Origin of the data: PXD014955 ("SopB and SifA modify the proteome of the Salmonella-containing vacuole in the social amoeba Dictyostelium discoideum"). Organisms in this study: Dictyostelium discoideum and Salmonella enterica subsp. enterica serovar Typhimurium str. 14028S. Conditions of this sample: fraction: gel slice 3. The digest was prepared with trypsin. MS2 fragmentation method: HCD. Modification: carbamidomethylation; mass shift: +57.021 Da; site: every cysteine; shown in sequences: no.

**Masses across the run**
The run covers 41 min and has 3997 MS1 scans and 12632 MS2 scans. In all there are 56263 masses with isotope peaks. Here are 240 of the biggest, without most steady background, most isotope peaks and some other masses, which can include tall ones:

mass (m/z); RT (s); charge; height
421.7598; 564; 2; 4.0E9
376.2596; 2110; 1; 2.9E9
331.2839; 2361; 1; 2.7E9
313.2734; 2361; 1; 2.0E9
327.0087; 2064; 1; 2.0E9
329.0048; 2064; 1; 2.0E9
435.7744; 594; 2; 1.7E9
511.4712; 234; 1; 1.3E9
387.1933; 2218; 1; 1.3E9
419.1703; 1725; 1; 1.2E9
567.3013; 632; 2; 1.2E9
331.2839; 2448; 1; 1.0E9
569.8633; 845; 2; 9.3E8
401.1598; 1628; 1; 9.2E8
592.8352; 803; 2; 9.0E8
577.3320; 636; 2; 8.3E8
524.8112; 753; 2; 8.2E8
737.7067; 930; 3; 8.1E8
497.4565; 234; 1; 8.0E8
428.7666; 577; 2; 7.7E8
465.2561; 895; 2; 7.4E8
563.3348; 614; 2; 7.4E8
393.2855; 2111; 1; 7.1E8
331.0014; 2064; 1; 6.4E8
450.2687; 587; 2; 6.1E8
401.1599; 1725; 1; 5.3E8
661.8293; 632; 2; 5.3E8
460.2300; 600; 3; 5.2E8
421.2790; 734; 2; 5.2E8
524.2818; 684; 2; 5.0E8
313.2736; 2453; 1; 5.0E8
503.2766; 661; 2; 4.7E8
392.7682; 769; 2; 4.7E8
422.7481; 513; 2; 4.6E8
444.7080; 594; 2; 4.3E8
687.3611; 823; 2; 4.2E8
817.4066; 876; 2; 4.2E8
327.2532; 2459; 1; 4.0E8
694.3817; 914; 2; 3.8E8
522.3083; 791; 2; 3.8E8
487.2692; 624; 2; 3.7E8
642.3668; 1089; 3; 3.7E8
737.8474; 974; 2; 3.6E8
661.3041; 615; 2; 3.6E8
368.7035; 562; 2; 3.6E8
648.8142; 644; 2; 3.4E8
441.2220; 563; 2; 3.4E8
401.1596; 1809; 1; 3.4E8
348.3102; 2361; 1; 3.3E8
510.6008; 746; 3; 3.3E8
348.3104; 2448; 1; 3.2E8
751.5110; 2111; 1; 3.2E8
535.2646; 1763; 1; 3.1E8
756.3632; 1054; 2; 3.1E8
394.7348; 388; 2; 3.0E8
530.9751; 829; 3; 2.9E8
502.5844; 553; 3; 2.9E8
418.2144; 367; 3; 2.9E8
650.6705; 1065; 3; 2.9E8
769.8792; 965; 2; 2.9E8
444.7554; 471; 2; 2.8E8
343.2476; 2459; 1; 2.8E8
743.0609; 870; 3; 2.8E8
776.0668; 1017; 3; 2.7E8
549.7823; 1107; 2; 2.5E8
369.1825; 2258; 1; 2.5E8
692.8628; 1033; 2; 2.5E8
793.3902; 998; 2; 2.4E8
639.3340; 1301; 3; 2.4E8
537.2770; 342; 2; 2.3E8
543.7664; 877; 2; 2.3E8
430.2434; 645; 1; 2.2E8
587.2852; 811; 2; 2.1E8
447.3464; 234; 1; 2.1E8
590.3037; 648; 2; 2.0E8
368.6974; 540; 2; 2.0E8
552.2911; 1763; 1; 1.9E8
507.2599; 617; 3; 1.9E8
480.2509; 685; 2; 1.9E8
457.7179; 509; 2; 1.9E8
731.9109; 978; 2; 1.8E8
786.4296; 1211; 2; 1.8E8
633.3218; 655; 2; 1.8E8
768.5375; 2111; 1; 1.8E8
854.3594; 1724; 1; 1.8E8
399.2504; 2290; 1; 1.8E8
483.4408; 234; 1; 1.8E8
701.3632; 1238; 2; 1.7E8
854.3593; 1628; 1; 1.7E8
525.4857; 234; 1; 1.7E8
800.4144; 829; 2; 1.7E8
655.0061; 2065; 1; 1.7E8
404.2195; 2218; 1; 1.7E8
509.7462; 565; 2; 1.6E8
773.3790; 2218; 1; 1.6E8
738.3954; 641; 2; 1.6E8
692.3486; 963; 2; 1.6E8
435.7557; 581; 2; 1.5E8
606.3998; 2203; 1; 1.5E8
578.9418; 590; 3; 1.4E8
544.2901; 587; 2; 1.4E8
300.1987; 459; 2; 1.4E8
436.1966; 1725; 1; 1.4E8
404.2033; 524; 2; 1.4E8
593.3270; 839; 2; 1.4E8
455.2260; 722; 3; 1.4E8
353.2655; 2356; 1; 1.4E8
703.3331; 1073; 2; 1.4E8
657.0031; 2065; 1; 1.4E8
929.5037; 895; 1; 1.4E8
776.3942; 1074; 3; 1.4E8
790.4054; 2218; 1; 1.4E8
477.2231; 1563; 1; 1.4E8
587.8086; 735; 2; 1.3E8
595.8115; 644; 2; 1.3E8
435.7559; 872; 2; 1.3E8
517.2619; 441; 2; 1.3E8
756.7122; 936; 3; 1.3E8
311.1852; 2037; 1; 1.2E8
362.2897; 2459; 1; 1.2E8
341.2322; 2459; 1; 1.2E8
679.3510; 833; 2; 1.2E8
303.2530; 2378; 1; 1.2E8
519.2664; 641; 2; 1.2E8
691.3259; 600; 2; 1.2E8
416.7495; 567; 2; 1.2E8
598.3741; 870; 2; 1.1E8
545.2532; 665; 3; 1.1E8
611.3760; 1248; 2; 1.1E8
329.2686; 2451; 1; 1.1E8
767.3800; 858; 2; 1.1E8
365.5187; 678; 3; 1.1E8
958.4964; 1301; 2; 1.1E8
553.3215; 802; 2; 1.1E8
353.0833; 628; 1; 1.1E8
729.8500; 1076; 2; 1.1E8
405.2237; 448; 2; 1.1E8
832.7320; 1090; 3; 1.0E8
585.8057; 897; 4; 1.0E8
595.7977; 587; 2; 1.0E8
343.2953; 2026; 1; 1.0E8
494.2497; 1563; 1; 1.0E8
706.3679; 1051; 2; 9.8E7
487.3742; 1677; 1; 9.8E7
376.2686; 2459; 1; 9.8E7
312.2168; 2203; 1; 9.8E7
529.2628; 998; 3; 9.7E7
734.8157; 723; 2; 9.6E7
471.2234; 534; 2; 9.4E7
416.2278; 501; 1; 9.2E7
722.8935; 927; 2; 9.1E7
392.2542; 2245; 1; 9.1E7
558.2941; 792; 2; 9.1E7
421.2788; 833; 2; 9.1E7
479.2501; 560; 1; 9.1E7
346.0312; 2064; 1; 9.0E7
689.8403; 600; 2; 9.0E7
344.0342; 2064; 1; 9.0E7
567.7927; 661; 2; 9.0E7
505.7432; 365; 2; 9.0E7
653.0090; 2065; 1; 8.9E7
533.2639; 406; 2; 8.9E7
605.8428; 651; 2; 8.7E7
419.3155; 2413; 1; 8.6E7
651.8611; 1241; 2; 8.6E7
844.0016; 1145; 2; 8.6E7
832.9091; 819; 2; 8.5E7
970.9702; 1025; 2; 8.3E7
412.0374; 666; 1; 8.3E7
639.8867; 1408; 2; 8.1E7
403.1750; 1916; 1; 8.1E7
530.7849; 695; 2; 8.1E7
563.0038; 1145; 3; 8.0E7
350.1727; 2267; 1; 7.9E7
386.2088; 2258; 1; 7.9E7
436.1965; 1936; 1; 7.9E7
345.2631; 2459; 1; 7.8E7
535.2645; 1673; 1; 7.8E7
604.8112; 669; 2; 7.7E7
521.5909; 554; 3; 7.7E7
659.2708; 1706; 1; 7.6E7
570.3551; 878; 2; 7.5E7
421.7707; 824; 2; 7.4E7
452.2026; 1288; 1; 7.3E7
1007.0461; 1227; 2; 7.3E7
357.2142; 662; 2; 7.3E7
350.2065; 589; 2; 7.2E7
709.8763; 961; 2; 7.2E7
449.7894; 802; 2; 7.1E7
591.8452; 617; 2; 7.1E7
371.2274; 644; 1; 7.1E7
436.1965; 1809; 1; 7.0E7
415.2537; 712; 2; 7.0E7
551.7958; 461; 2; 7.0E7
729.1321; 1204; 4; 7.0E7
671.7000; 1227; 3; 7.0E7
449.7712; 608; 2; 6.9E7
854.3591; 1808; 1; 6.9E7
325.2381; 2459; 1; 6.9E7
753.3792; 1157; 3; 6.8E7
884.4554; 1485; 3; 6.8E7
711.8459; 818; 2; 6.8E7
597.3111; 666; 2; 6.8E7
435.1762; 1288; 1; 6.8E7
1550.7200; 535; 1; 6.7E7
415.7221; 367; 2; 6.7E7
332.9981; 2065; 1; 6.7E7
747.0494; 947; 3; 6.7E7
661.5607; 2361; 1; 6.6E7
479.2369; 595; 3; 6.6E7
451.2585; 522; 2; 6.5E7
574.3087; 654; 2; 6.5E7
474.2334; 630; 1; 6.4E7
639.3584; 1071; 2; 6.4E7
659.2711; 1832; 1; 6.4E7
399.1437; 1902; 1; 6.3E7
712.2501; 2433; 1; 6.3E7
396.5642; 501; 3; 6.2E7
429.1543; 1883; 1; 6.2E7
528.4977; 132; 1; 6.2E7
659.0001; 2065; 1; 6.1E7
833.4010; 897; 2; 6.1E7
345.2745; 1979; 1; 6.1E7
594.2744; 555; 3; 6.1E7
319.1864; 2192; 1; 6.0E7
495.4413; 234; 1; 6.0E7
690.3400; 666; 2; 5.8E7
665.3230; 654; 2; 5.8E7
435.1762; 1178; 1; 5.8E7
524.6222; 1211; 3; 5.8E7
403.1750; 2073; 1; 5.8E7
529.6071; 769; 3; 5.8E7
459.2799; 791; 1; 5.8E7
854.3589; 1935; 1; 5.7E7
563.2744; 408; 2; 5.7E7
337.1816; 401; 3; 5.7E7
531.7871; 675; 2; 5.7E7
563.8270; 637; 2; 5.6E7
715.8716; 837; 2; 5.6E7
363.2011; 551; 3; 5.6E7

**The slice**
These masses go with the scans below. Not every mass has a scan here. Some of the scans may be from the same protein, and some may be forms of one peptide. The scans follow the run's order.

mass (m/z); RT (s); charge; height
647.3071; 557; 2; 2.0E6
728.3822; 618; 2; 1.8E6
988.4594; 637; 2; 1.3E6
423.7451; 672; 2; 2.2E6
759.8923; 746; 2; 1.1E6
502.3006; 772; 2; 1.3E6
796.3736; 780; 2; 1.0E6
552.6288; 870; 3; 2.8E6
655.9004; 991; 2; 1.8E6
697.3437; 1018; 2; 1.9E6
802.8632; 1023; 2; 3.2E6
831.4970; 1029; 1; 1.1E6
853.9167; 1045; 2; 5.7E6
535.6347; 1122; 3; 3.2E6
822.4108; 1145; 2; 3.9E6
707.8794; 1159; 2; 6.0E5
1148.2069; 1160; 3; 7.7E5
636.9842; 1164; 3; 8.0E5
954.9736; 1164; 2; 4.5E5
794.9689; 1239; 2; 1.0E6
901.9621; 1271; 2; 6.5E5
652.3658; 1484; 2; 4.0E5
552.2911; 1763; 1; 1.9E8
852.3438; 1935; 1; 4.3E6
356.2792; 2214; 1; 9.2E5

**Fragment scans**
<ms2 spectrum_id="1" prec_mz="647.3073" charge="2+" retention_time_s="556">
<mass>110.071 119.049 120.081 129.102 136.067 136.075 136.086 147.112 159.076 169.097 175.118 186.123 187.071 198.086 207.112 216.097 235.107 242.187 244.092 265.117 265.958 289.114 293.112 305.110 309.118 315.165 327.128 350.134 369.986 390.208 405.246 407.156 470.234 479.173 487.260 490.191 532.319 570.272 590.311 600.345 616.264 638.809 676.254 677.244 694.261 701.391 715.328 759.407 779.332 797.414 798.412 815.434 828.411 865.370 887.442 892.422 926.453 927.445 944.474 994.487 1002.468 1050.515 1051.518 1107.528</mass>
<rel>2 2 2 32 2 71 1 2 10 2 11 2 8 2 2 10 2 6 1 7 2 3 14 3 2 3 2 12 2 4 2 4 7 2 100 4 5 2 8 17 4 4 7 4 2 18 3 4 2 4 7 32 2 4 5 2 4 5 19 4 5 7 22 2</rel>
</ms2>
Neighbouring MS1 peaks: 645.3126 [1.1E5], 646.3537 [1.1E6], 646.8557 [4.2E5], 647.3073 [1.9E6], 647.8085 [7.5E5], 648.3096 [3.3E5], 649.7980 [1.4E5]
Peptide: DAYENTIPSQR
Probability correct: 99%
From: Choline transporter-like protein 2 (slc44a2, Q54I48)
Fragment assignments:
| m/z | ion |
|---|---|
| 175.12 | y_1+ |
| 390.21 | y_3+ |
| 487.26 | y_4+ |
| 600.35 | y_5+ |
| 701.39 | y_6+ |
| 815.43 | y_7+ |
| 944.47 | y_8+ |
| 1107.53 | y_9+ |
| 187.07 | b_2+ |
| 350.13 | b_3+ |
| 479.17 | b_4+ |
| 694.26 | b_6+ |
| 470.23 | y_4-NH3+ |
| 798.41 | y_7-NH3+ |
| 927.45 | y_8-NH3+ |
| 676.25 | b_6-H2O+ |
| 677.24 | b_6-NH3+ |
| 159.08 | a_2+ |
| 198.09 | internal NT-H2O |
| 207.11 | internal AY-CO |
| 216.10 | internal NT |
| 235.11 | internal AY |
| 244.09 | internal EN |
| 265.12 | internal YE-CO |
| 293.11 | internal YE |
| 407.16 | internal YEN |
| 136.08 | immonium Y |

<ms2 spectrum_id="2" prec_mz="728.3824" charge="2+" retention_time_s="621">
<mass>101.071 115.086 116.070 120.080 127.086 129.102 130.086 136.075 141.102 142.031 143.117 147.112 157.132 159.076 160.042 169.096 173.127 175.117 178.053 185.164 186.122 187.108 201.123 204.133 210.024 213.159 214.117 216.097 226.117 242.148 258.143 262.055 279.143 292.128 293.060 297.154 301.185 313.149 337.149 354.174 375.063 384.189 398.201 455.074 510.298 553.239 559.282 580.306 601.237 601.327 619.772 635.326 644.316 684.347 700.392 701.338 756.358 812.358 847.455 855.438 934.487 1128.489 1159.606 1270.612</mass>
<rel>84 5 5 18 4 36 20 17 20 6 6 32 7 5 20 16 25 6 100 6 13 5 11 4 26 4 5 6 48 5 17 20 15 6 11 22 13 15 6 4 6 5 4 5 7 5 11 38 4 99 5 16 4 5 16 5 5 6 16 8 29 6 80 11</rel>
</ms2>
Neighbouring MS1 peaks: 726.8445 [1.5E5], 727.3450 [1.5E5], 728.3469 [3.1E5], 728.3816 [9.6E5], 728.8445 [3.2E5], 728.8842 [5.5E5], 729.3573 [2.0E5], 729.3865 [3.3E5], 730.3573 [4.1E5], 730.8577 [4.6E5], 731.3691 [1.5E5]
Peptide: APQPQSFVPSQAAK
Probability correct: 99%
From: Uncharacterized protein DDB_G0279527 (DDB_G0279527, Q54WN8)
Fragment assignments:
| m/z | ion |
|---|---|
| 147.11 | y_1+ |
| 601.33 | y_6+ |
| 700.39 | y_7+ |
| 847.46 | y_8+ |
| 934.49 | y_9+ |
| 1159.61 | y_11+ |
| 580.31 | y_11++ |
| 169.10 | b_2+ |
| 297.15 | b_3+ |
| 756.36 | b_7+ |
| 855.44 | b_8+ |
| 129.10 | y_1-H2O+ |
| 130.09 | y_1-NH3+ |
| 201.12 | y_2-NH3+ |
| 635.33 | y_12-H2O++ |
| 684.35 | y_13-NH3++ |
| 279.14 | b_3-H2O+ |
| 141.10 | a_2+ |
| 216.10 | internal QS |
| 226.12 | internal PQ |
| 313.15 | internal PQS |
| 354.17 | internal QPQ |
| 384.19 | internal PSQA |
| 559.28 | internal PQSFV |
| 101.07 | immonium Q |
| 120.08 | immonium F |

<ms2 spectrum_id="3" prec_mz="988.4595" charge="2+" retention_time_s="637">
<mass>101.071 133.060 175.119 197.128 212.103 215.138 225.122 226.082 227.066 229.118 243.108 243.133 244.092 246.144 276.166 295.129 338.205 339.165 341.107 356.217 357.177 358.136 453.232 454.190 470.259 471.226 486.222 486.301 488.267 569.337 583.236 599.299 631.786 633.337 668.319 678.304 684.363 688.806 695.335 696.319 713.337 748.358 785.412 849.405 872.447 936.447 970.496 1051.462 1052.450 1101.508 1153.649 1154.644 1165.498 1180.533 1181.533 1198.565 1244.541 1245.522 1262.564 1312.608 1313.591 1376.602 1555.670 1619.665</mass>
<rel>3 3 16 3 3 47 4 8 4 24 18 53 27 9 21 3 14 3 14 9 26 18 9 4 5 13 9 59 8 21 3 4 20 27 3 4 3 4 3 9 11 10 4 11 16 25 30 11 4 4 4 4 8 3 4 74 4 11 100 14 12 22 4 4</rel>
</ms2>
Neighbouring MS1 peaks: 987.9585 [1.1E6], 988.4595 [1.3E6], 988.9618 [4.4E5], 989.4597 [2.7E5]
Peptide: EIIDQNPNDSTDM(ox)PITR at M+1
Probability correct: 99%
From: Uncharacterized protein DDB_G0279527 (DDB_G0279527, Q54WN8)
Fragment assignments:
| m/z | ion |
|---|---|
| 175.12 | y_1+ |
| 276.17 | y_2+ |
| 486.30 | y_4+ |
| 633.34 | y_5+ |
| 748.36 | y_6+ |
| 849.41 | y_7+ |
| 936.45 | y_8+ |
| 1051.46 | y_9+ |
| 1165.50 | y_10+ |
| 1262.56 | y_11+ |
| 631.79 | y_11++ |
| 1376.60 | y_12+ |
| 688.81 | y_12++ |
| 243.13 | b_2+ |
| 356.22 | b_3+ |
| 599.30 | b_5+ |
| 713.34 | b_6+ |
| 569.34 | y_5-CH4SO+ |
| 684.36 | y_6-CH4SO+ |
| 785.41 | y_7-CH4SO+ |
| 872.45 | y_8-CH4SO+ |
| 1101.51 | y_10-CH4SO+ |
| 1198.57 | y_11-CH4SO+ |
| 1244.54 | y_11-H2O+ |
| 1245.52 | y_11-NH3+ |
| 1312.61 | y_12-CH4SO+ |
| 225.12 | b_2-H2O+ |
| 338.21 | b_3-H2O+ |
| 453.23 | b_4-H2O+ |
| 695.34 | b_6-H2O+ |
| 696.32 | b_6-NH3+ |
| 215.14 | a_2+ |
| 212.10 | internal NP |
| 229.12 | internal ID |
| 243.11 | internal QN |
| 244.09 | internal DQ |
| 357.18 | internal IDQ |
| 358.14 | internal DQN |
| 470.26 | internal IIDQ |
| 101.07 | immonium Q |

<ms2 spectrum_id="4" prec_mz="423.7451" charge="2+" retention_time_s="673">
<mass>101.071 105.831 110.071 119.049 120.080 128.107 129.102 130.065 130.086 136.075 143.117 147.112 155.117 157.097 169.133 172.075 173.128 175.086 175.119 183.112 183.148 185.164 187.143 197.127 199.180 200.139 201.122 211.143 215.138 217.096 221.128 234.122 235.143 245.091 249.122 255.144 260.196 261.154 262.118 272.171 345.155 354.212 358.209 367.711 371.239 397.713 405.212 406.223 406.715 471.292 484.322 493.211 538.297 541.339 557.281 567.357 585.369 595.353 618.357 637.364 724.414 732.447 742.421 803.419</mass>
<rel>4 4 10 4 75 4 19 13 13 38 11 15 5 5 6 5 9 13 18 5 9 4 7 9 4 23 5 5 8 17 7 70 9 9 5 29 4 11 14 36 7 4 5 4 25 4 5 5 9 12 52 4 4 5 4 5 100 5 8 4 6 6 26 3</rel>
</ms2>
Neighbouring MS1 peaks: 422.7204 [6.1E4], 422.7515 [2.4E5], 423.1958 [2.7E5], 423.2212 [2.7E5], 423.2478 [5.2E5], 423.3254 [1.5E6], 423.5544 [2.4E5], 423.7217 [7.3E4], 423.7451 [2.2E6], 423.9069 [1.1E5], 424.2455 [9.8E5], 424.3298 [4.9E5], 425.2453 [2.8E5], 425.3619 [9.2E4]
Peptide: NFTLVPR
Probability correct: 99%
From: TSET complex member tstE (tstE, Q54YB3)
Fragment assignments:
| m/z | ion |
|---|---|
| 175.12 | y_1+ |
| 272.17 | y_2+ |
| 371.24 | y_3+ |
| 484.32 | y_4+ |
| 585.37 | y_5+ |
| 732.45 | y_6+ |
| 262.12 | b_2+ |
| 255.14 | y_2-NH3+ |
| 354.21 | y_3-NH3+ |
| 567.36 | y_5-H2O+ |
| 358.21 | y_6-NH3++ |
| 245.09 | b_2-NH3+ |
| 345.16 | b_3-H2O+ |
| 234.12 | a_2+ |
| 169.13 | internal VP-CO |
| 187.14 | internal TL-CO |
| 197.13 | internal VP |
| 215.14 | internal TL |
| 221.13 | internal FT-CO |
| 249.12 | internal FT |
| 120.08 | immonium F |

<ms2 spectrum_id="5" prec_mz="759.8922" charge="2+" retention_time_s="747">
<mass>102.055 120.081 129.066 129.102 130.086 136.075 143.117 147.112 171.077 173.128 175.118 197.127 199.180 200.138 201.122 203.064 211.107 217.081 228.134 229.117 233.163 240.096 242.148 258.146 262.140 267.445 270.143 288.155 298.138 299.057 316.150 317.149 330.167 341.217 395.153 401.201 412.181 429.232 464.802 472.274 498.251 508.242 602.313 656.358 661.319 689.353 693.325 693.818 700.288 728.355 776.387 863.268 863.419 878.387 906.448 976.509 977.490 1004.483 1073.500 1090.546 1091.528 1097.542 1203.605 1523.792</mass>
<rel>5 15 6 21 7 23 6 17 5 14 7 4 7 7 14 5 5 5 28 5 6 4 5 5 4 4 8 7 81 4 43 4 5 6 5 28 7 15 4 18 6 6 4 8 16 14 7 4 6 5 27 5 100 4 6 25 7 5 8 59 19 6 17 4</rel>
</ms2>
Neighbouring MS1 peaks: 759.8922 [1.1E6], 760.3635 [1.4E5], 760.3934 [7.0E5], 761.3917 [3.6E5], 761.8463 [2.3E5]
Peptide: DSIINISSSNNNIK
Probability correct: 99%
From: ELMO domain-containing protein A (elmoA, Q54YW1)
Fragment assignments:
| m/z | ion |
|---|---|
| 147.11 | y_1+ |
| 689.35 | y_6+ |
| 776.39 | y_7+ |
| 863.42 | y_8+ |
| 976.51 | y_9+ |
| 1090.55 | y_10+ |
| 602.31 | y_11++ |
| 203.06 | b_2+ |
| 316.15 | b_3+ |
| 429.23 | b_4+ |
| 656.36 | b_6+ |
| 129.10 | y_1-H2O+ |
| 130.09 | y_1-NH3+ |
| 298.14 | b_3-H2O+ |
| 288.16 | a_3+ |
| 173.13 | internal SI-CO |
| 200.14 | internal IN-CO |
| 201.12 | internal SI |
| 228.13 | internal IN |
| 341.22 | internal IIN |

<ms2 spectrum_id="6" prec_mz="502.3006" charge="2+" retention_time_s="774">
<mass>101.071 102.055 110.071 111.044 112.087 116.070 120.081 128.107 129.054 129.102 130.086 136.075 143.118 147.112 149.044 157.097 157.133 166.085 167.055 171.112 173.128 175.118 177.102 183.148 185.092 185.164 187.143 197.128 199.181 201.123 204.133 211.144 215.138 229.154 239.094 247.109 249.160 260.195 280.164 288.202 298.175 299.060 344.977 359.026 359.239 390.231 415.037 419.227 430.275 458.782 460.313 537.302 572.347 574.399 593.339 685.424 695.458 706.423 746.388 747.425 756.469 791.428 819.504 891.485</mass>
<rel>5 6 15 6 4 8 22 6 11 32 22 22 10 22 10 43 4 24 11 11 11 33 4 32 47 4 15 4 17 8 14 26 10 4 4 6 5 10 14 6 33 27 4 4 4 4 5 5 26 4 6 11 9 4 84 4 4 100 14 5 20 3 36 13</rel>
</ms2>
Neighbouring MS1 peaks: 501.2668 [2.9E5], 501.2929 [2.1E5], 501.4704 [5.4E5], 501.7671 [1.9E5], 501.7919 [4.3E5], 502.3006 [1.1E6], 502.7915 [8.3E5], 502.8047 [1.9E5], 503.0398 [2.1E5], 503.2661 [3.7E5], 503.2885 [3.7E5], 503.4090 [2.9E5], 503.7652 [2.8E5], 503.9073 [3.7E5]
Peptide: SPILYAAIR
Probability correct: 99%
From: TSET complex member tstE (tstE, Q54YB3)
Fragment assignments:
| m/z | ion |
|---|---|
| 175.12 | y_1+ |
| 288.20 | y_2+ |
| 359.24 | y_3+ |
| 430.28 | y_4+ |
| 593.34 | y_5+ |
| 706.42 | y_6+ |
| 819.50 | y_7+ |
| 458.78 | y_8++ |
| 185.09 | b_2+ |
| 298.18 | b_3+ |
| 280.16 | b_3-H2O+ |
| 157.10 | a_2+ |
| 183.15 | internal PI-CO |
| 211.14 | internal PI |
| 419.23 | internal LYAA |
| 112.09 | immonium R-NH3 |
| 136.08 | immonium Y |

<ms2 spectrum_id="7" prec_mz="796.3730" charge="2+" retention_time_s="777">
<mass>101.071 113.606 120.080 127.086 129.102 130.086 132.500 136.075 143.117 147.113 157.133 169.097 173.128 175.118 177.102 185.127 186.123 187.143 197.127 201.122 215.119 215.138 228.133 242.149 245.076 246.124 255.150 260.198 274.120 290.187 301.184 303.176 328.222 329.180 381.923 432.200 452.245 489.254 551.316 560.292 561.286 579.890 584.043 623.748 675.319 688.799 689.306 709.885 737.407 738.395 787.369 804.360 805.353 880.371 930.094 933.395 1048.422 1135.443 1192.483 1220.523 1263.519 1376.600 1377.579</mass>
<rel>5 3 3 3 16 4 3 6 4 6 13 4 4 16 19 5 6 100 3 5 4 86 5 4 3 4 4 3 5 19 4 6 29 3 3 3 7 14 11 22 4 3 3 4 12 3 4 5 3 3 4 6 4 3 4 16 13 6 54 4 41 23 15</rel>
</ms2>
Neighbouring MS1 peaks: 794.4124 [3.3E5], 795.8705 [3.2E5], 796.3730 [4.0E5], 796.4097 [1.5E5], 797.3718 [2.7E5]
Peptide: TILAGSDEEDAWQR at M+1
Probability correct: 99%
From: Uncharacterized protein DDB_G0279527 (DDB_G0279527, Q54WN8)
Fragment assignments:
| m/z | ion |
|---|---|
| 175.12 | y_1+ |
| 303.18 | y_2+ |
| 489.25 | y_3+ |
| 560.29 | y_4+ |
| 675.32 | y_5+ |
| 804.36 | y_6+ |
| 933.40 | y_7+ |
| 1048.42 | y_8+ |
| 1192.48 | y_10+ |
| 1263.52 | y_11+ |
| 1376.60 | y_12+ |
| 688.80 | y_12++ |
| 215.14 | b_2+ |
| 328.22 | b_3+ |
| 623.75 | y_11-NH3++ |
| 197.13 | b_2-H2O+ |
| 187.14 | a_2+ |
| 157.13 | internal LA-CO |
| 185.13 | internal LA |
| 242.15 | internal LAG |
| 245.08 | internal DE |
| 329.18 | internal LAGS |
| 101.07 | immonium Q |
| 689.31 | y_12++ 13C |

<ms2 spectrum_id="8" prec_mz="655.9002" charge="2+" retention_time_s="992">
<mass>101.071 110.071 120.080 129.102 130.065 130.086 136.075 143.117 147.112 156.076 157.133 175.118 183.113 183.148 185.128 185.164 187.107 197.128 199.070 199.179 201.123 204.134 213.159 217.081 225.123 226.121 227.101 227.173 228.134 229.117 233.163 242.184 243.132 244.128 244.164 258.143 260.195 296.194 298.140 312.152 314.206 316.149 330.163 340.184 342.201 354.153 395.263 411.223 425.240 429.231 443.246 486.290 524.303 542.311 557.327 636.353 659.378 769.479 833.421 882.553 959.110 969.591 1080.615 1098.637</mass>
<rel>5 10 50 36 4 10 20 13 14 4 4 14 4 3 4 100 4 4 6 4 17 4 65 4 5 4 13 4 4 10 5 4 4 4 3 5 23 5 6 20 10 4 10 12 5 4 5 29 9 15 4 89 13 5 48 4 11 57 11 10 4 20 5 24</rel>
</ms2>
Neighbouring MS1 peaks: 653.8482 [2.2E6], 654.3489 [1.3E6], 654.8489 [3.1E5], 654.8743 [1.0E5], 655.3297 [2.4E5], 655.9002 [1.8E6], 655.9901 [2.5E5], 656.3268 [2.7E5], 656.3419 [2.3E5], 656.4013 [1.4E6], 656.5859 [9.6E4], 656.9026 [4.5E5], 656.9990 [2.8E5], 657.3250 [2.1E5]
Peptide: LVESIIVAPELK
Probability correct: 99%
From: ELMO domain-containing protein A (elmoA, Q54YW1)
Fragment assignments:
| m/z | ion |
|---|---|
| 147.11 | y_1+ |
| 260.20 | y_2+ |
| 486.29 | y_4+ |
| 557.33 | y_5+ |
| 769.48 | y_7+ |
| 882.55 | y_8+ |
| 969.59 | y_9+ |
| 1098.64 | y_10+ |
| 213.16 | b_2+ |
| 342.20 | b_3+ |
| 429.23 | b_4+ |
| 542.31 | b_5+ |
| 129.10 | y_1-H2O+ |
| 130.09 | y_1-NH3+ |
| 242.18 | y_2-H2O+ |
| 1080.62 | y_10-H2O+ |
| 411.22 | b_4-H2O+ |
| 524.30 | b_5-H2O+ |
| 185.16 | a_2+ |
| 314.21 | a_3+ |
| 183.11 | internal SI-H2O |
| 199.07 | internal ES-H2O |
| 199.18 | internal II-CO |
| 201.12 | internal SI |
| 217.08 | internal ES |
| 225.12 | internal EL-H2O |
| 227.10 | internal PE |
| 227.17 | internal II |
| 229.12 | internal VE |
| 243.13 | internal EL |
| 298.14 | internal APE |
| 312.15 | internal ESI-H2O |
| 316.15 | internal VES |
| 330.16 | internal ESI |
| 340.18 | internal PEL |
| 443.25 | internal ESII |

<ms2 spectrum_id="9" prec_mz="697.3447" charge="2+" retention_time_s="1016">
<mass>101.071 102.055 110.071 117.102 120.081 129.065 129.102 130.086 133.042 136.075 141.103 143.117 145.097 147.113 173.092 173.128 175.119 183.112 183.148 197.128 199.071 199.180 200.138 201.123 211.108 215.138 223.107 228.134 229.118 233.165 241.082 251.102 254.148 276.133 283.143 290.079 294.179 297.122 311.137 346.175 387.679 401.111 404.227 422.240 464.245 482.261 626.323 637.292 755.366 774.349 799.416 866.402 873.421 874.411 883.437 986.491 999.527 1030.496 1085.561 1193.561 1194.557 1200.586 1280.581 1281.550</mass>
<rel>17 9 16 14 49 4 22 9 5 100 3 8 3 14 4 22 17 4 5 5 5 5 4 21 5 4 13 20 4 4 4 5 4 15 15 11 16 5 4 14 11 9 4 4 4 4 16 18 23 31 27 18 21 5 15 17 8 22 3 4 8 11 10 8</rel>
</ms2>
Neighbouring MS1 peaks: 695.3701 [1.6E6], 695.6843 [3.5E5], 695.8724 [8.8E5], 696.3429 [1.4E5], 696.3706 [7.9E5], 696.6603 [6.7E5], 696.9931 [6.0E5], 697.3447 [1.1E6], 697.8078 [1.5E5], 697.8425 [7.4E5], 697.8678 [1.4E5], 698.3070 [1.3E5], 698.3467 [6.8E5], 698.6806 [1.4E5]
Peptide: ISYFQEGFQFK
Probability correct: 99%
From: ELMO domain-containing protein A (elmoA, Q54YW1)
Fragment assignments:
| m/z | ion |
|---|---|
| 147.11 | y_1+ |
| 294.18 | y_2+ |
| 422.24 | y_3+ |
| 626.32 | y_5+ |
| 755.37 | y_6+ |
| 883.44 | y_7+ |
| 1030.50 | y_8+ |
| 1193.56 | y_9+ |
| 1280.58 | y_10+ |
| 201.12 | b_2+ |
| 129.10 | y_1-H2O+ |
| 130.09 | y_1-NH3+ |
| 404.23 | y_3-H2O+ |
| 866.40 | y_7-NH3+ |
| 183.11 | b_2-H2O+ |
| 346.18 | b_3-H2O+ |
| 173.13 | a_2+ |
| 223.11 | internal SY-CO |
| 251.10 | internal SY |
| 276.13 | internal FQ |
| 283.14 | internal YF-CO |
| 311.14 | internal YF |
| 101.07 | immonium Q |
| 102.06 | immonium E |
| 120.08 | immonium F |
| 136.08 | immonium Y |

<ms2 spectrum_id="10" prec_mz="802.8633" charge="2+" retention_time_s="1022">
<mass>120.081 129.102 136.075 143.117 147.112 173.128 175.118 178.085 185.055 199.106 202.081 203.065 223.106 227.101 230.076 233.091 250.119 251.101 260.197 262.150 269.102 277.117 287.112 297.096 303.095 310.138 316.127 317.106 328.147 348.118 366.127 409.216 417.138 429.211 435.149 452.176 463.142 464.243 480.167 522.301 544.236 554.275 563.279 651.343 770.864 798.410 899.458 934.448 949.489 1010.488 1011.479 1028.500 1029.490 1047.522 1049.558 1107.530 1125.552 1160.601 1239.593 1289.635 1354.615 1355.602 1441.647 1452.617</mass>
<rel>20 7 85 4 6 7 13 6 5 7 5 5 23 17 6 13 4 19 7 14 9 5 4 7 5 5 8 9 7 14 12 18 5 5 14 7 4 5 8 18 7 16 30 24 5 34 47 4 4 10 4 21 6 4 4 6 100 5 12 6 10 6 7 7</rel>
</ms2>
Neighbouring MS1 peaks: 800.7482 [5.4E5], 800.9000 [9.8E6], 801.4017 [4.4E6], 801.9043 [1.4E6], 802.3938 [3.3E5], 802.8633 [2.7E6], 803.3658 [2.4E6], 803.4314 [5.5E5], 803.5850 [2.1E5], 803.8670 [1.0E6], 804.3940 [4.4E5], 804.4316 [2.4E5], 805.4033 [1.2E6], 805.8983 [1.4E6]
Peptide: YSDNPETFELFSR
Probability correct: 99%
From: Uncharacterized protein DDB_G0279527 (DDB_G0279527, Q54WN8)
Fragment assignments:
| m/z | ion |
|---|---|
| 175.12 | y_1+ |
| 262.15 | y_2+ |
| 409.22 | y_3+ |
| 522.30 | y_4+ |
| 651.34 | y_5+ |
| 798.41 | y_6+ |
| 899.46 | y_7+ |
| 1028.50 | y_8+ |
| 1125.55 | y_9+ |
| 563.28 | y_9++ |
| 1239.59 | y_10+ |
| 1354.62 | y_11+ |
| 1441.65 | y_12+ |
| 251.10 | b_2+ |
| 366.13 | b_3+ |
| 480.17 | b_4+ |
| 1010.49 | y_8-H2O+ |
| 1011.48 | y_8-NH3+ |
| 554.28 | y_9-H2O++ |
| 233.09 | b_2-H2O+ |
| 348.12 | b_3-H2O+ |
| 463.14 | b_4-NH3+ |
| 223.11 | a_2+ |
| 452.18 | a_4+ |
| 185.06 | internal SD-H2O |
| 199.11 | internal PE-CO |
| 202.08 | internal DN-CO |
| 203.07 | internal SD |
| 227.10 | internal PE |
| 230.08 | internal DN |
| 277.12 | internal FE |
| 310.14 | internal PET-H2O |
| 317.11 | internal SDN |
| 328.15 | internal PET |
| 120.08 | immonium F |
| 136.08 | immonium Y |

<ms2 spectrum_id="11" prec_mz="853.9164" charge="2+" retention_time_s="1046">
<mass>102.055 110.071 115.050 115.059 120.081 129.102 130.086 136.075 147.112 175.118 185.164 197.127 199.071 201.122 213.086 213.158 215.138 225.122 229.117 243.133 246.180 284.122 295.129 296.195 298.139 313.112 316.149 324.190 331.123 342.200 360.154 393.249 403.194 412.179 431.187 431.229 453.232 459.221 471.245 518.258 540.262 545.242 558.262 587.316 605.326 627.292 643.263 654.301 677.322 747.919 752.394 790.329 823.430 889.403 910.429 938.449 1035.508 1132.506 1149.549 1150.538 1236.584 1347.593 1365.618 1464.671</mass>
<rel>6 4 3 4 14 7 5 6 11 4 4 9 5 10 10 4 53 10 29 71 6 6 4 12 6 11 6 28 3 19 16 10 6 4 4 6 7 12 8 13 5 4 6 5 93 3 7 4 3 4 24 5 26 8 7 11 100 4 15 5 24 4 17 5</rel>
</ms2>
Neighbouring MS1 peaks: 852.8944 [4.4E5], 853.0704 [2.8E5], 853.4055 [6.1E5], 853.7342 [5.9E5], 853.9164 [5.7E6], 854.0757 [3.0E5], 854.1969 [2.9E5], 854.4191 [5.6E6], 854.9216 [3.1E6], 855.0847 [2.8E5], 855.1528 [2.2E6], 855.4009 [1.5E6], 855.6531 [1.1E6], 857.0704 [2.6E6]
Peptide: ELVESNPDAFPDFVK
Probability correct: 99%
From: Uncharacterized protein DDB_G0279527 (DDB_G0279527, Q54WN8)
Fragment assignments:
| m/z | ion |
|---|---|
| 147.11 | y_1+ |
| 246.18 | y_2+ |
| 393.25 | y_3+ |
| 605.33 | y_5+ |
| 752.39 | y_6+ |
| 823.43 | y_7+ |
| 938.45 | y_8+ |
| 1035.51 | y_9+ |
| 518.26 | y_9++ |
| 1149.55 | y_10+ |
| 1236.58 | y_11+ |
| 1365.62 | y_12+ |
| 243.13 | b_2+ |
| 342.20 | b_3+ |
| 471.25 | b_4+ |
| 129.10 | y_1-H2O+ |
| 130.09 | y_1-NH3+ |
| 587.32 | y_5-H2O+ |
| 225.12 | b_2-H2O+ |
| 324.19 | b_3-H2O+ |
| 453.23 | b_4-H2O+ |
| 540.26 | b_5-H2O+ |
| 654.30 | b_6-H2O+ |
| 102.06 | a_1+ |
| 215.14 | a_2+ |
| 185.16 | internal LV-CO |
| 201.12 | internal VE-CO |
| 213.09 | internal PD |
| 213.16 | internal LV |
| 229.12 | internal VE |
| 284.12 | internal PDA |
| 298.14 | internal VES-H2O |
| 313.11 | internal ESN-H2O |
| 316.15 | internal VES |
| 331.12 | internal ESN |
| 360.15 | internal FPD |
| 431.19 | internal PDAF |
| 459.22 | internal PDFV |
| 120.08 | immonium F |

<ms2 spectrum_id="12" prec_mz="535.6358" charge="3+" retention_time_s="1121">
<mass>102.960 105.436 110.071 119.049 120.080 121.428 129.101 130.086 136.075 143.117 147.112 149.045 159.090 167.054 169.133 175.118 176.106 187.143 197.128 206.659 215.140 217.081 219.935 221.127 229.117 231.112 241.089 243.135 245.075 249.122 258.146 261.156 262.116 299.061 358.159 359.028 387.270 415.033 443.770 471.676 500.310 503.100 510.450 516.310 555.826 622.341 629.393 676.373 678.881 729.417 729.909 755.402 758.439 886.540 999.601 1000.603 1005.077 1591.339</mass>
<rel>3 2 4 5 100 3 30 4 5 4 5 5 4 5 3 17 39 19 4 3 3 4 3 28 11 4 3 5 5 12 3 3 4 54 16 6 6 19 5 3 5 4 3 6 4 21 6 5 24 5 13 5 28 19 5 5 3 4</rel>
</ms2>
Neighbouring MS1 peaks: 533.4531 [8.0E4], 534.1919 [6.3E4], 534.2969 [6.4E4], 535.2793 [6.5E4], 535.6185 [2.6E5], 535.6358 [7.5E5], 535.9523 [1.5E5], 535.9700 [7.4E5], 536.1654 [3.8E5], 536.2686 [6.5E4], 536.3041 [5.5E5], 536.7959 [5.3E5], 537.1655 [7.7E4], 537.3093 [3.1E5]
Peptide: FTIDELKELEIVR
Probability correct: 99%
From: Uncharacterized protein DDB_G0279527 (DDB_G0279527, Q54WN8)
Fragment assignments:
| m/z | ion |
|---|---|
| 175.12 | y_1+ |
| 387.27 | y_3+ |
| 516.31 | y_4+ |
| 629.39 | y_5+ |
| 758.44 | y_6+ |
| 886.54 | y_7+ |
| 443.77 | y_7++ |
| 999.60 | y_8+ |
| 500.31 | y_8++ |
| 622.34 | y_10++ |
| 678.88 | y_11++ |
| 729.42 | y_12++ |
| 249.12 | b_2+ |
| 555.83 | y_9-H2O++ |
| 231.11 | b_2-H2O+ |
| 221.13 | a_2+ |
| 187.14 | internal TI-CO |
| 197.13 | internal TI-H2O |
| 215.14 | internal TI |
| 217.08 | internal DE-CO |
| 229.12 | internal ID |
| 243.14 | internal EL |
| 245.08 | internal DE |
| 358.16 | internal IDE |
| 120.08 | immonium F |
| 1000.60 | y_8+ 13C |

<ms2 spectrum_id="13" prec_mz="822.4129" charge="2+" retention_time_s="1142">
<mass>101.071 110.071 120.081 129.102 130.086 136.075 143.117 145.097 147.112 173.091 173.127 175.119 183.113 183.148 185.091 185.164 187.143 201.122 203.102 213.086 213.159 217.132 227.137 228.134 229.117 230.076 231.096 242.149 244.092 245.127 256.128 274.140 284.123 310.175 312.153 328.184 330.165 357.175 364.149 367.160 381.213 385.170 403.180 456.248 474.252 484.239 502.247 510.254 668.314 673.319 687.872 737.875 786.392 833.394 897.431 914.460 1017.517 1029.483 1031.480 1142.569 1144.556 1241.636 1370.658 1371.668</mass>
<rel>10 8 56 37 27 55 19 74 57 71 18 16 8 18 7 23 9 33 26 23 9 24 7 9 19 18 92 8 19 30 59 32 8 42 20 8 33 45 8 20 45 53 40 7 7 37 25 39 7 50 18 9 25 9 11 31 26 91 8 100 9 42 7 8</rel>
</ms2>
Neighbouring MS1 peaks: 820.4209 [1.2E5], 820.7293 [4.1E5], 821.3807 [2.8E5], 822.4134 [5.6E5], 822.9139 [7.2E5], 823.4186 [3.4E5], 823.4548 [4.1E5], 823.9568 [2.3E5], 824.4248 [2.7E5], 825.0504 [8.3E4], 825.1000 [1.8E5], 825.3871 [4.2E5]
Peptide: TATEVLDQIYEAYK
Probability correct: 99%
From: Uncharacterized protein DDB_G0279527 (DDB_G0279527, Q54WN8)
Fragment assignments:
| m/z | ion |
|---|---|
| 147.11 | y_1+ |
| 310.18 | y_2+ |
| 381.21 | y_3+ |
| 510.25 | y_4+ |
| 673.32 | y_5+ |
| 786.39 | y_6+ |
| 914.46 | y_7+ |
| 1029.48 | y_8+ |
| 1142.57 | y_9+ |
| 1241.64 | y_10+ |
| 173.09 | b_2+ |
| 274.14 | b_3+ |
| 403.18 | b_4+ |
| 502.25 | b_5+ |
| 129.10 | y_1-H2O+ |
| 130.09 | y_1-NH3+ |
| 897.43 | y_7-NH3+ |
| 256.13 | b_3-H2O+ |
| 385.17 | b_4-H2O+ |
| 484.24 | b_5-H2O+ |
| 145.10 | a_2+ |
| 474.25 | a_5+ |
| 185.16 | internal VL-CO |
| 201.12 | internal EV-CO |
| 203.10 | internal TE-CO |
| 213.09 | internal TE-H2O |
| 213.16 | internal VL |
| 229.12 | internal EV |
| 231.10 | internal TE |
| 242.15 | internal QI |
| 244.09 | internal DQ |
| 312.15 | internal TEV-H2O |
| 328.18 | internal VLD |
| 330.17 | internal TEV |
| 357.18 | internal LDQ |
| 364.15 | internal YEA |
| 101.07 | immonium Q |
| 136.08 | immonium Y |

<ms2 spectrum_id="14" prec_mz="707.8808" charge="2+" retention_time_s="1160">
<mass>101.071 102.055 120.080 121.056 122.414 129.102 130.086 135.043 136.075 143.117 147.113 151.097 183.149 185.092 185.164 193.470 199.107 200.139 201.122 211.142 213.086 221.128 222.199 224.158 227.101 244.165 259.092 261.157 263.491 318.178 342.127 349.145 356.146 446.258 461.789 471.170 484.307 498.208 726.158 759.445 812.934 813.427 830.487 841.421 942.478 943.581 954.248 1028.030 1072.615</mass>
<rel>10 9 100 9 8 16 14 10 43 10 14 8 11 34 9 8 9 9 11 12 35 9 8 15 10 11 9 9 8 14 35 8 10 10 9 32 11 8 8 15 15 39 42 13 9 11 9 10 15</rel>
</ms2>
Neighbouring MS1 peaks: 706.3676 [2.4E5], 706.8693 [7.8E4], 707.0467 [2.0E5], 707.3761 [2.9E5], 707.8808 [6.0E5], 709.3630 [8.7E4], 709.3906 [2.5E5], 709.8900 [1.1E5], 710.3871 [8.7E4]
Peptide: DPEEIASLLVAEK at M+1
Probability correct: 99%
From: Uncharacterized protein DDB_G0279527 (DDB_G0279527, Q54WN8)
Fragment assignments:
| m/z | ion |
|---|---|
| 147.11 | y_1+ |
| 446.26 | y_4+ |
| 759.45 | y_7+ |
| 830.49 | y_8+ |
| 943.58 | y_9+ |
| 1072.62 | y_10+ |
| 213.09 | b_2+ |
| 342.13 | b_3+ |
| 471.17 | b_4+ |
| 129.10 | y_1-H2O+ |
| 130.09 | y_1-NH3+ |
| 185.09 | a_2+ |
| 356.15 | internal PEE |
| 102.06 | immonium E |

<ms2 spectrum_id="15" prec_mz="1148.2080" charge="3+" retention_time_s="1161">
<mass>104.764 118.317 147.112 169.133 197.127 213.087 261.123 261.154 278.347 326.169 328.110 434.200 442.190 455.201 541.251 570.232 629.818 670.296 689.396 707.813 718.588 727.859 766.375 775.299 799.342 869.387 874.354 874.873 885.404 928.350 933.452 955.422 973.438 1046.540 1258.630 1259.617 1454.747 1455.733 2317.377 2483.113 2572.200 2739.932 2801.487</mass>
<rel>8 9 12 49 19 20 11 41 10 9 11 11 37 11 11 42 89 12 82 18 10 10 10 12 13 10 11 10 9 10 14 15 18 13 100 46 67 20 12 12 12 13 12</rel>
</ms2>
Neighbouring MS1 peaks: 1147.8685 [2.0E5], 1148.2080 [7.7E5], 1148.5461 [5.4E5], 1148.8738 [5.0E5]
Peptide: VVATTNEEEPSQEVEESEPVPDIEDPFAINK at M+1
Probability correct: 90%
From: Uncharacterized protein DDB_G0279527 (DDB_G0279527, Q54WN8)
Fragment assignments:
| m/z | ion |
|---|---|
| 147.11 | y_1+ |
| 261.15 | y_2+ |
| 689.40 | y_6+ |
| 933.45 | y_8+ |
| 1046.54 | y_9+ |
| 1258.63 | y_11+ |
| 629.82 | y_11++ |
| 1454.75 | y_13+ |
| 973.44 | b_9+ |
| 955.42 | b_9-H2O+ |
| 169.13 | internal PV-CO |
| 197.13 | internal PV |
| 213.09 | internal PD |
| 326.17 | internal EPV |
| 442.19 | internal EPSQ |

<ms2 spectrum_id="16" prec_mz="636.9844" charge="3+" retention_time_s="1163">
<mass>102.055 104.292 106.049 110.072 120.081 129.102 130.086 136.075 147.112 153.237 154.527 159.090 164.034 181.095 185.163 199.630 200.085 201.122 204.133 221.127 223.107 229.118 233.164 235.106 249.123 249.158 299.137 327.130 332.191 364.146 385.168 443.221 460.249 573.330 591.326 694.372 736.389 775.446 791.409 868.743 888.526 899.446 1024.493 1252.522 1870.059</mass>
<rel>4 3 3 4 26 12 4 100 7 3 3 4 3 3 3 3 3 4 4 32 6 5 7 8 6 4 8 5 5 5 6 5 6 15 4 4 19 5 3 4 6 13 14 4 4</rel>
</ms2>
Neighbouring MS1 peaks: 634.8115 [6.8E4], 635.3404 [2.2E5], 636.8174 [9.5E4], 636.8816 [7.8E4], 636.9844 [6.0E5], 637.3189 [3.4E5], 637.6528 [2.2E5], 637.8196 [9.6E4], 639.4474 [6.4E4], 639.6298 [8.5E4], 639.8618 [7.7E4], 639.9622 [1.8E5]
Peptide: IFEQTDLYYYLQQGK
Probability correct: 99%
From: Uncharacterized protein DDB_G0279527 (DDB_G0279527, Q54WN8)
Fragment assignments:
| m/z | ion |
|---|---|
| 147.11 | y_1+ |
| 204.13 | y_2+ |
| 332.19 | y_3+ |
| 460.25 | y_4+ |
| 573.33 | y_5+ |
| 736.39 | y_6+ |
| 899.45 | y_7+ |
| 129.10 | y_1-H2O+ |
| 130.09 | y_1-NH3+ |
| 443.22 | y_4-NH3+ |
| 233.16 | a_2+ |
| 201.12 | internal DL-CO |
| 229.12 | internal DL |
| 299.14 | internal YY-CO |
| 327.13 | internal YY |
| 102.06 | immonium E |
| 120.08 | immonium F |
| 136.08 | immonium Y |

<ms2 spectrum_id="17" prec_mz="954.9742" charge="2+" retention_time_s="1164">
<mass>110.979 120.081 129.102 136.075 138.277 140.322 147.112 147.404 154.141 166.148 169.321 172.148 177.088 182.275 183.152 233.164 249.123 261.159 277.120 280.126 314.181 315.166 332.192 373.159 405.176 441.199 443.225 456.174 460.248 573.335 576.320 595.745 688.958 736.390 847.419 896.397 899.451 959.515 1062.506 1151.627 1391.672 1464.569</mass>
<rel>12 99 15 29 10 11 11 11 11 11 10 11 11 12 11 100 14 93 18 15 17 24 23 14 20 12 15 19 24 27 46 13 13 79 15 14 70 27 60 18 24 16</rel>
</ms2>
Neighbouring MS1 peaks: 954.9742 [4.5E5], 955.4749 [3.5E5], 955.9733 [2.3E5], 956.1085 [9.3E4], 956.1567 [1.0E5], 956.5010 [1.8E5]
Same neutral mass as scan 16, at another charge and at about the same time. The peaks in common include that scan's y_1+, y_3+, y_4+, y_5+, y_6+ and y_7+.
Peptide: IFEQTDLYYYLQQGK
Probability correct: 99%
From: Uncharacterized protein DDB_G0279527 (DDB_G0279527, Q54WN8)
Fragment assignments:
| m/z | ion |
|---|---|
| 147.11 | y_1+ |
| 332.19 | y_3+ |
| 460.25 | y_4+ |
| 573.34 | y_5+ |
| 736.39 | y_6+ |
| 899.45 | y_7+ |
| 1062.51 | y_8+ |
| 1391.67 | y_11+ |
| 261.16 | b_2+ |
| 847.42 | b_7+ |
| 129.10 | y_1-H2O+ |
| 314.18 | y_3-H2O+ |
| 315.17 | y_3-NH3+ |
| 443.23 | y_4-NH3+ |
| 233.16 | a_2+ |
| 405.18 | internal FEQ |
| 120.08 | immonium F |
| 136.08 | immonium Y |

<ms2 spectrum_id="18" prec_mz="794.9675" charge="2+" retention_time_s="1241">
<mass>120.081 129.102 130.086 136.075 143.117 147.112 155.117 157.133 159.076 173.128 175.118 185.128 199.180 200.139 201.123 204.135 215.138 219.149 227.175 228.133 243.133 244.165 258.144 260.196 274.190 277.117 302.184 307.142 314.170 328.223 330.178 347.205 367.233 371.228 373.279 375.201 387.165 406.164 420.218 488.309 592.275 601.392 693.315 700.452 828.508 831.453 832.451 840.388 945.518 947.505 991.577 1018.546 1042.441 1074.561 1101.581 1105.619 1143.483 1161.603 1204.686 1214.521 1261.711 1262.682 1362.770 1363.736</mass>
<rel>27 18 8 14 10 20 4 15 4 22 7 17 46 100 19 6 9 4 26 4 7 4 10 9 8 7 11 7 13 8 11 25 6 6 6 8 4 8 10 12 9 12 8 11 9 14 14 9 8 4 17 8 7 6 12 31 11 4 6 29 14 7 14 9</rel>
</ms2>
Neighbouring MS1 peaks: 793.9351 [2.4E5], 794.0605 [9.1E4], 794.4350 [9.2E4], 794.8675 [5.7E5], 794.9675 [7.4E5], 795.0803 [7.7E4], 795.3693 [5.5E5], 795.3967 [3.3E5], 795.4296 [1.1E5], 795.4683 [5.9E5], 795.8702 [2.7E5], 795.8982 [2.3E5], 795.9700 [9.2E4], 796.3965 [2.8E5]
Peptide: LLTGVNYQVLDLIK
Probability correct: 99%
From: ELMO domain-containing protein A (elmoA, Q54YW1)
Fragment assignments:
| m/z | ion |
|---|---|
| 147.11 | y_1+ |
| 260.20 | y_2+ |
| 373.28 | y_3+ |
| 488.31 | y_4+ |
| 601.39 | y_5+ |
| 700.45 | y_6+ |
| 828.51 | y_7+ |
| 991.58 | y_8+ |
| 1105.62 | y_9+ |
| 1204.69 | y_10+ |
| 1261.71 | y_11+ |
| 1362.77 | y_12+ |
| 227.18 | b_2+ |
| 328.22 | b_3+ |
| 129.10 | y_1-H2O+ |
| 130.09 | y_1-NH3+ |
| 367.23 | b_4-H2O+ |
| 199.18 | a_2+ |
| 258.14 | internal TGV |
| 371.23 | internal LTGV |
| 136.08 | immonium Y |

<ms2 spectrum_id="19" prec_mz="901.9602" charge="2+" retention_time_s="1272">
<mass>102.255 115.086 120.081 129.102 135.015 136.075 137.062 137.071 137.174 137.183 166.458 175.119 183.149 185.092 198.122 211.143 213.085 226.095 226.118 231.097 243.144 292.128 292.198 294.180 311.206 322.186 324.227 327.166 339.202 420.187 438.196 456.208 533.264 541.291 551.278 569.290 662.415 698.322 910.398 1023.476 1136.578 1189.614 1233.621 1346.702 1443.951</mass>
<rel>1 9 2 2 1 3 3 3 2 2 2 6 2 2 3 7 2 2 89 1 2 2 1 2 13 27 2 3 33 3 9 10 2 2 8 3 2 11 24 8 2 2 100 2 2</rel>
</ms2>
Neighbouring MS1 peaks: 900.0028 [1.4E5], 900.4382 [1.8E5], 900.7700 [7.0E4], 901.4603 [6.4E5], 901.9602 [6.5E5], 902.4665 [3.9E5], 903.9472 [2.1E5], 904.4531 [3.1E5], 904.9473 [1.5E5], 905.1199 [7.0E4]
Peptide: ETPQIPILPDNFDFR at M+1
Probability correct: 99%
From: ELMO domain-containing protein A (elmoA, Q54YW1)
Fragment assignments:
| m/z | ion |
|---|---|
| 175.12 | y_1+ |
| 322.19 | y_2+ |
| 698.32 | y_5+ |
| 910.40 | y_7+ |
| 1023.48 | y_8+ |
| 1136.58 | y_9+ |
| 1233.62 | y_10+ |
| 1346.70 | y_11+ |
| 231.10 | b_2+ |
| 456.21 | b_4+ |
| 569.29 | b_5+ |
| 420.19 | y_3-NH3+ |
| 213.09 | b_2-H2O+ |
| 438.20 | b_4-H2O+ |
| 551.28 | b_5-H2O+ |
| 183.15 | internal IP-CO |
| 198.12 | internal PQ-CO |
| 211.14 | internal IP |
| 226.12 | internal PQ |
| 324.23 | internal IPI |
| 327.17 | internal TPQ |
| 339.20 | internal PQI |
| 120.08 | immonium F |

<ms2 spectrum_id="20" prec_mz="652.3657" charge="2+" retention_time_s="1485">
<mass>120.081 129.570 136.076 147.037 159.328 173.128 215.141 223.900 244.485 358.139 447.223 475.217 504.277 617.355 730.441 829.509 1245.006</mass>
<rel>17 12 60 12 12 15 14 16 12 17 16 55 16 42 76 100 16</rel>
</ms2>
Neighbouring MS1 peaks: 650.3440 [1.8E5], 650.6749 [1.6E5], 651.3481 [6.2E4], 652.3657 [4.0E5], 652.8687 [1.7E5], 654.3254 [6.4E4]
Peptide: (pyro)-QTYVVLLESLR
Probability correct: 90%
From: UDENN FNIP1/2-type domain-containing protein (DDB_G0289243, Q54HT9)
Fragment assignments:
| m/z | ion |
|---|---|
| 504.28 | y_4+ |
| 617.36 | y_5+ |
| 730.44 | y_6+ |
| 829.51 | y_7+ |
| 475.22 | b_4+ |
| 358.14 | b_3-H2O+ |
| 447.22 | a_4+ |
| 136.08 | immonium Y |

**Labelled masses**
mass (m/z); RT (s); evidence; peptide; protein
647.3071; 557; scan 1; DAYENTIPSQR; slc44a2
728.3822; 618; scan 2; APQPQSFVPSQAAK; DDB_G0279527
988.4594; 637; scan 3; EIIDQNPNDSTDM(ox)PITR at M+1; DDB_G0279527
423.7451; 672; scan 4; NFTLVPR; tstE
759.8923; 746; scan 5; DSIINISSSNNNIK; elmoA
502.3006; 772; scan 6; SPILYAAIR; tstE
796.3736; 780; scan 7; TILAGSDEEDAWQR at M+1; DDB_G0279527
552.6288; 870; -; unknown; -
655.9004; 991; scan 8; LVESIIVAPELK; elmoA
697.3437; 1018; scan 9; ISYFQEGFQFK; elmoA
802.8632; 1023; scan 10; YSDNPETFELFSR; DDB_G0279527
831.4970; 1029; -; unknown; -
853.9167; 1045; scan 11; ELVESNPDAFPDFVK; DDB_G0279527
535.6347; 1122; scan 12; FTIDELKELEIVR; DDB_G0279527
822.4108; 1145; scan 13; TATEVLDQIYEAYK; DDB_G0279527
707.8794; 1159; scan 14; DPEEIASLLVAEK at M+1; DDB_G0279527
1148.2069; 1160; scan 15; VVATTNEEEPSQEVEESEPVPDIEDPFAINK at M+1; DDB_G0279527
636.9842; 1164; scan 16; IFEQTDLYYYLQQGK; DDB_G0279527
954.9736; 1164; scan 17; IFEQTDLYYYLQQGK; DDB_G0279527
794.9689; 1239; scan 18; LLTGVNYQVLDLIK; elmoA
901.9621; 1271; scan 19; ETPQIPILPDNFDFR at M+1; elmoA
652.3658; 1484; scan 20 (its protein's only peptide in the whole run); (pyro)-QTYVVLLESLR; UDENN FNIP1/2-type domain-containing protein (Q54HT9) (rests on one peptide)
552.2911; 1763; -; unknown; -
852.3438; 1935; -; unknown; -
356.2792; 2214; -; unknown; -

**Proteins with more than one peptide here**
- Scans 2, 3, 7, 10, 11, 12, 13, 14, 15, 16 and 17: 10 peptides of Uncharacterized protein DDB_G0279527 (DDB_G0279527, Q54WN8). These scans cover residues 110-122, 251-264, 334-346, 401-413, 508-538, 719-732, 821-852, 1032-1046 and 1182-1195 of its 1233 residues.
- Scans 4 and 6: 2 peptides of TSET complex member tstE (tstE, Q54YB3). These scans cover residues 222-230 and 734-740 of its 1340 residues.
- Scans 5, 8, 9, 18 and 19: 5 peptides of ELMO domain-containing protein A (elmoA, Q54YW1). These scans cover residues 344-355, 626-639, 643-653, 785-798 and 961-975 of its 977 residues.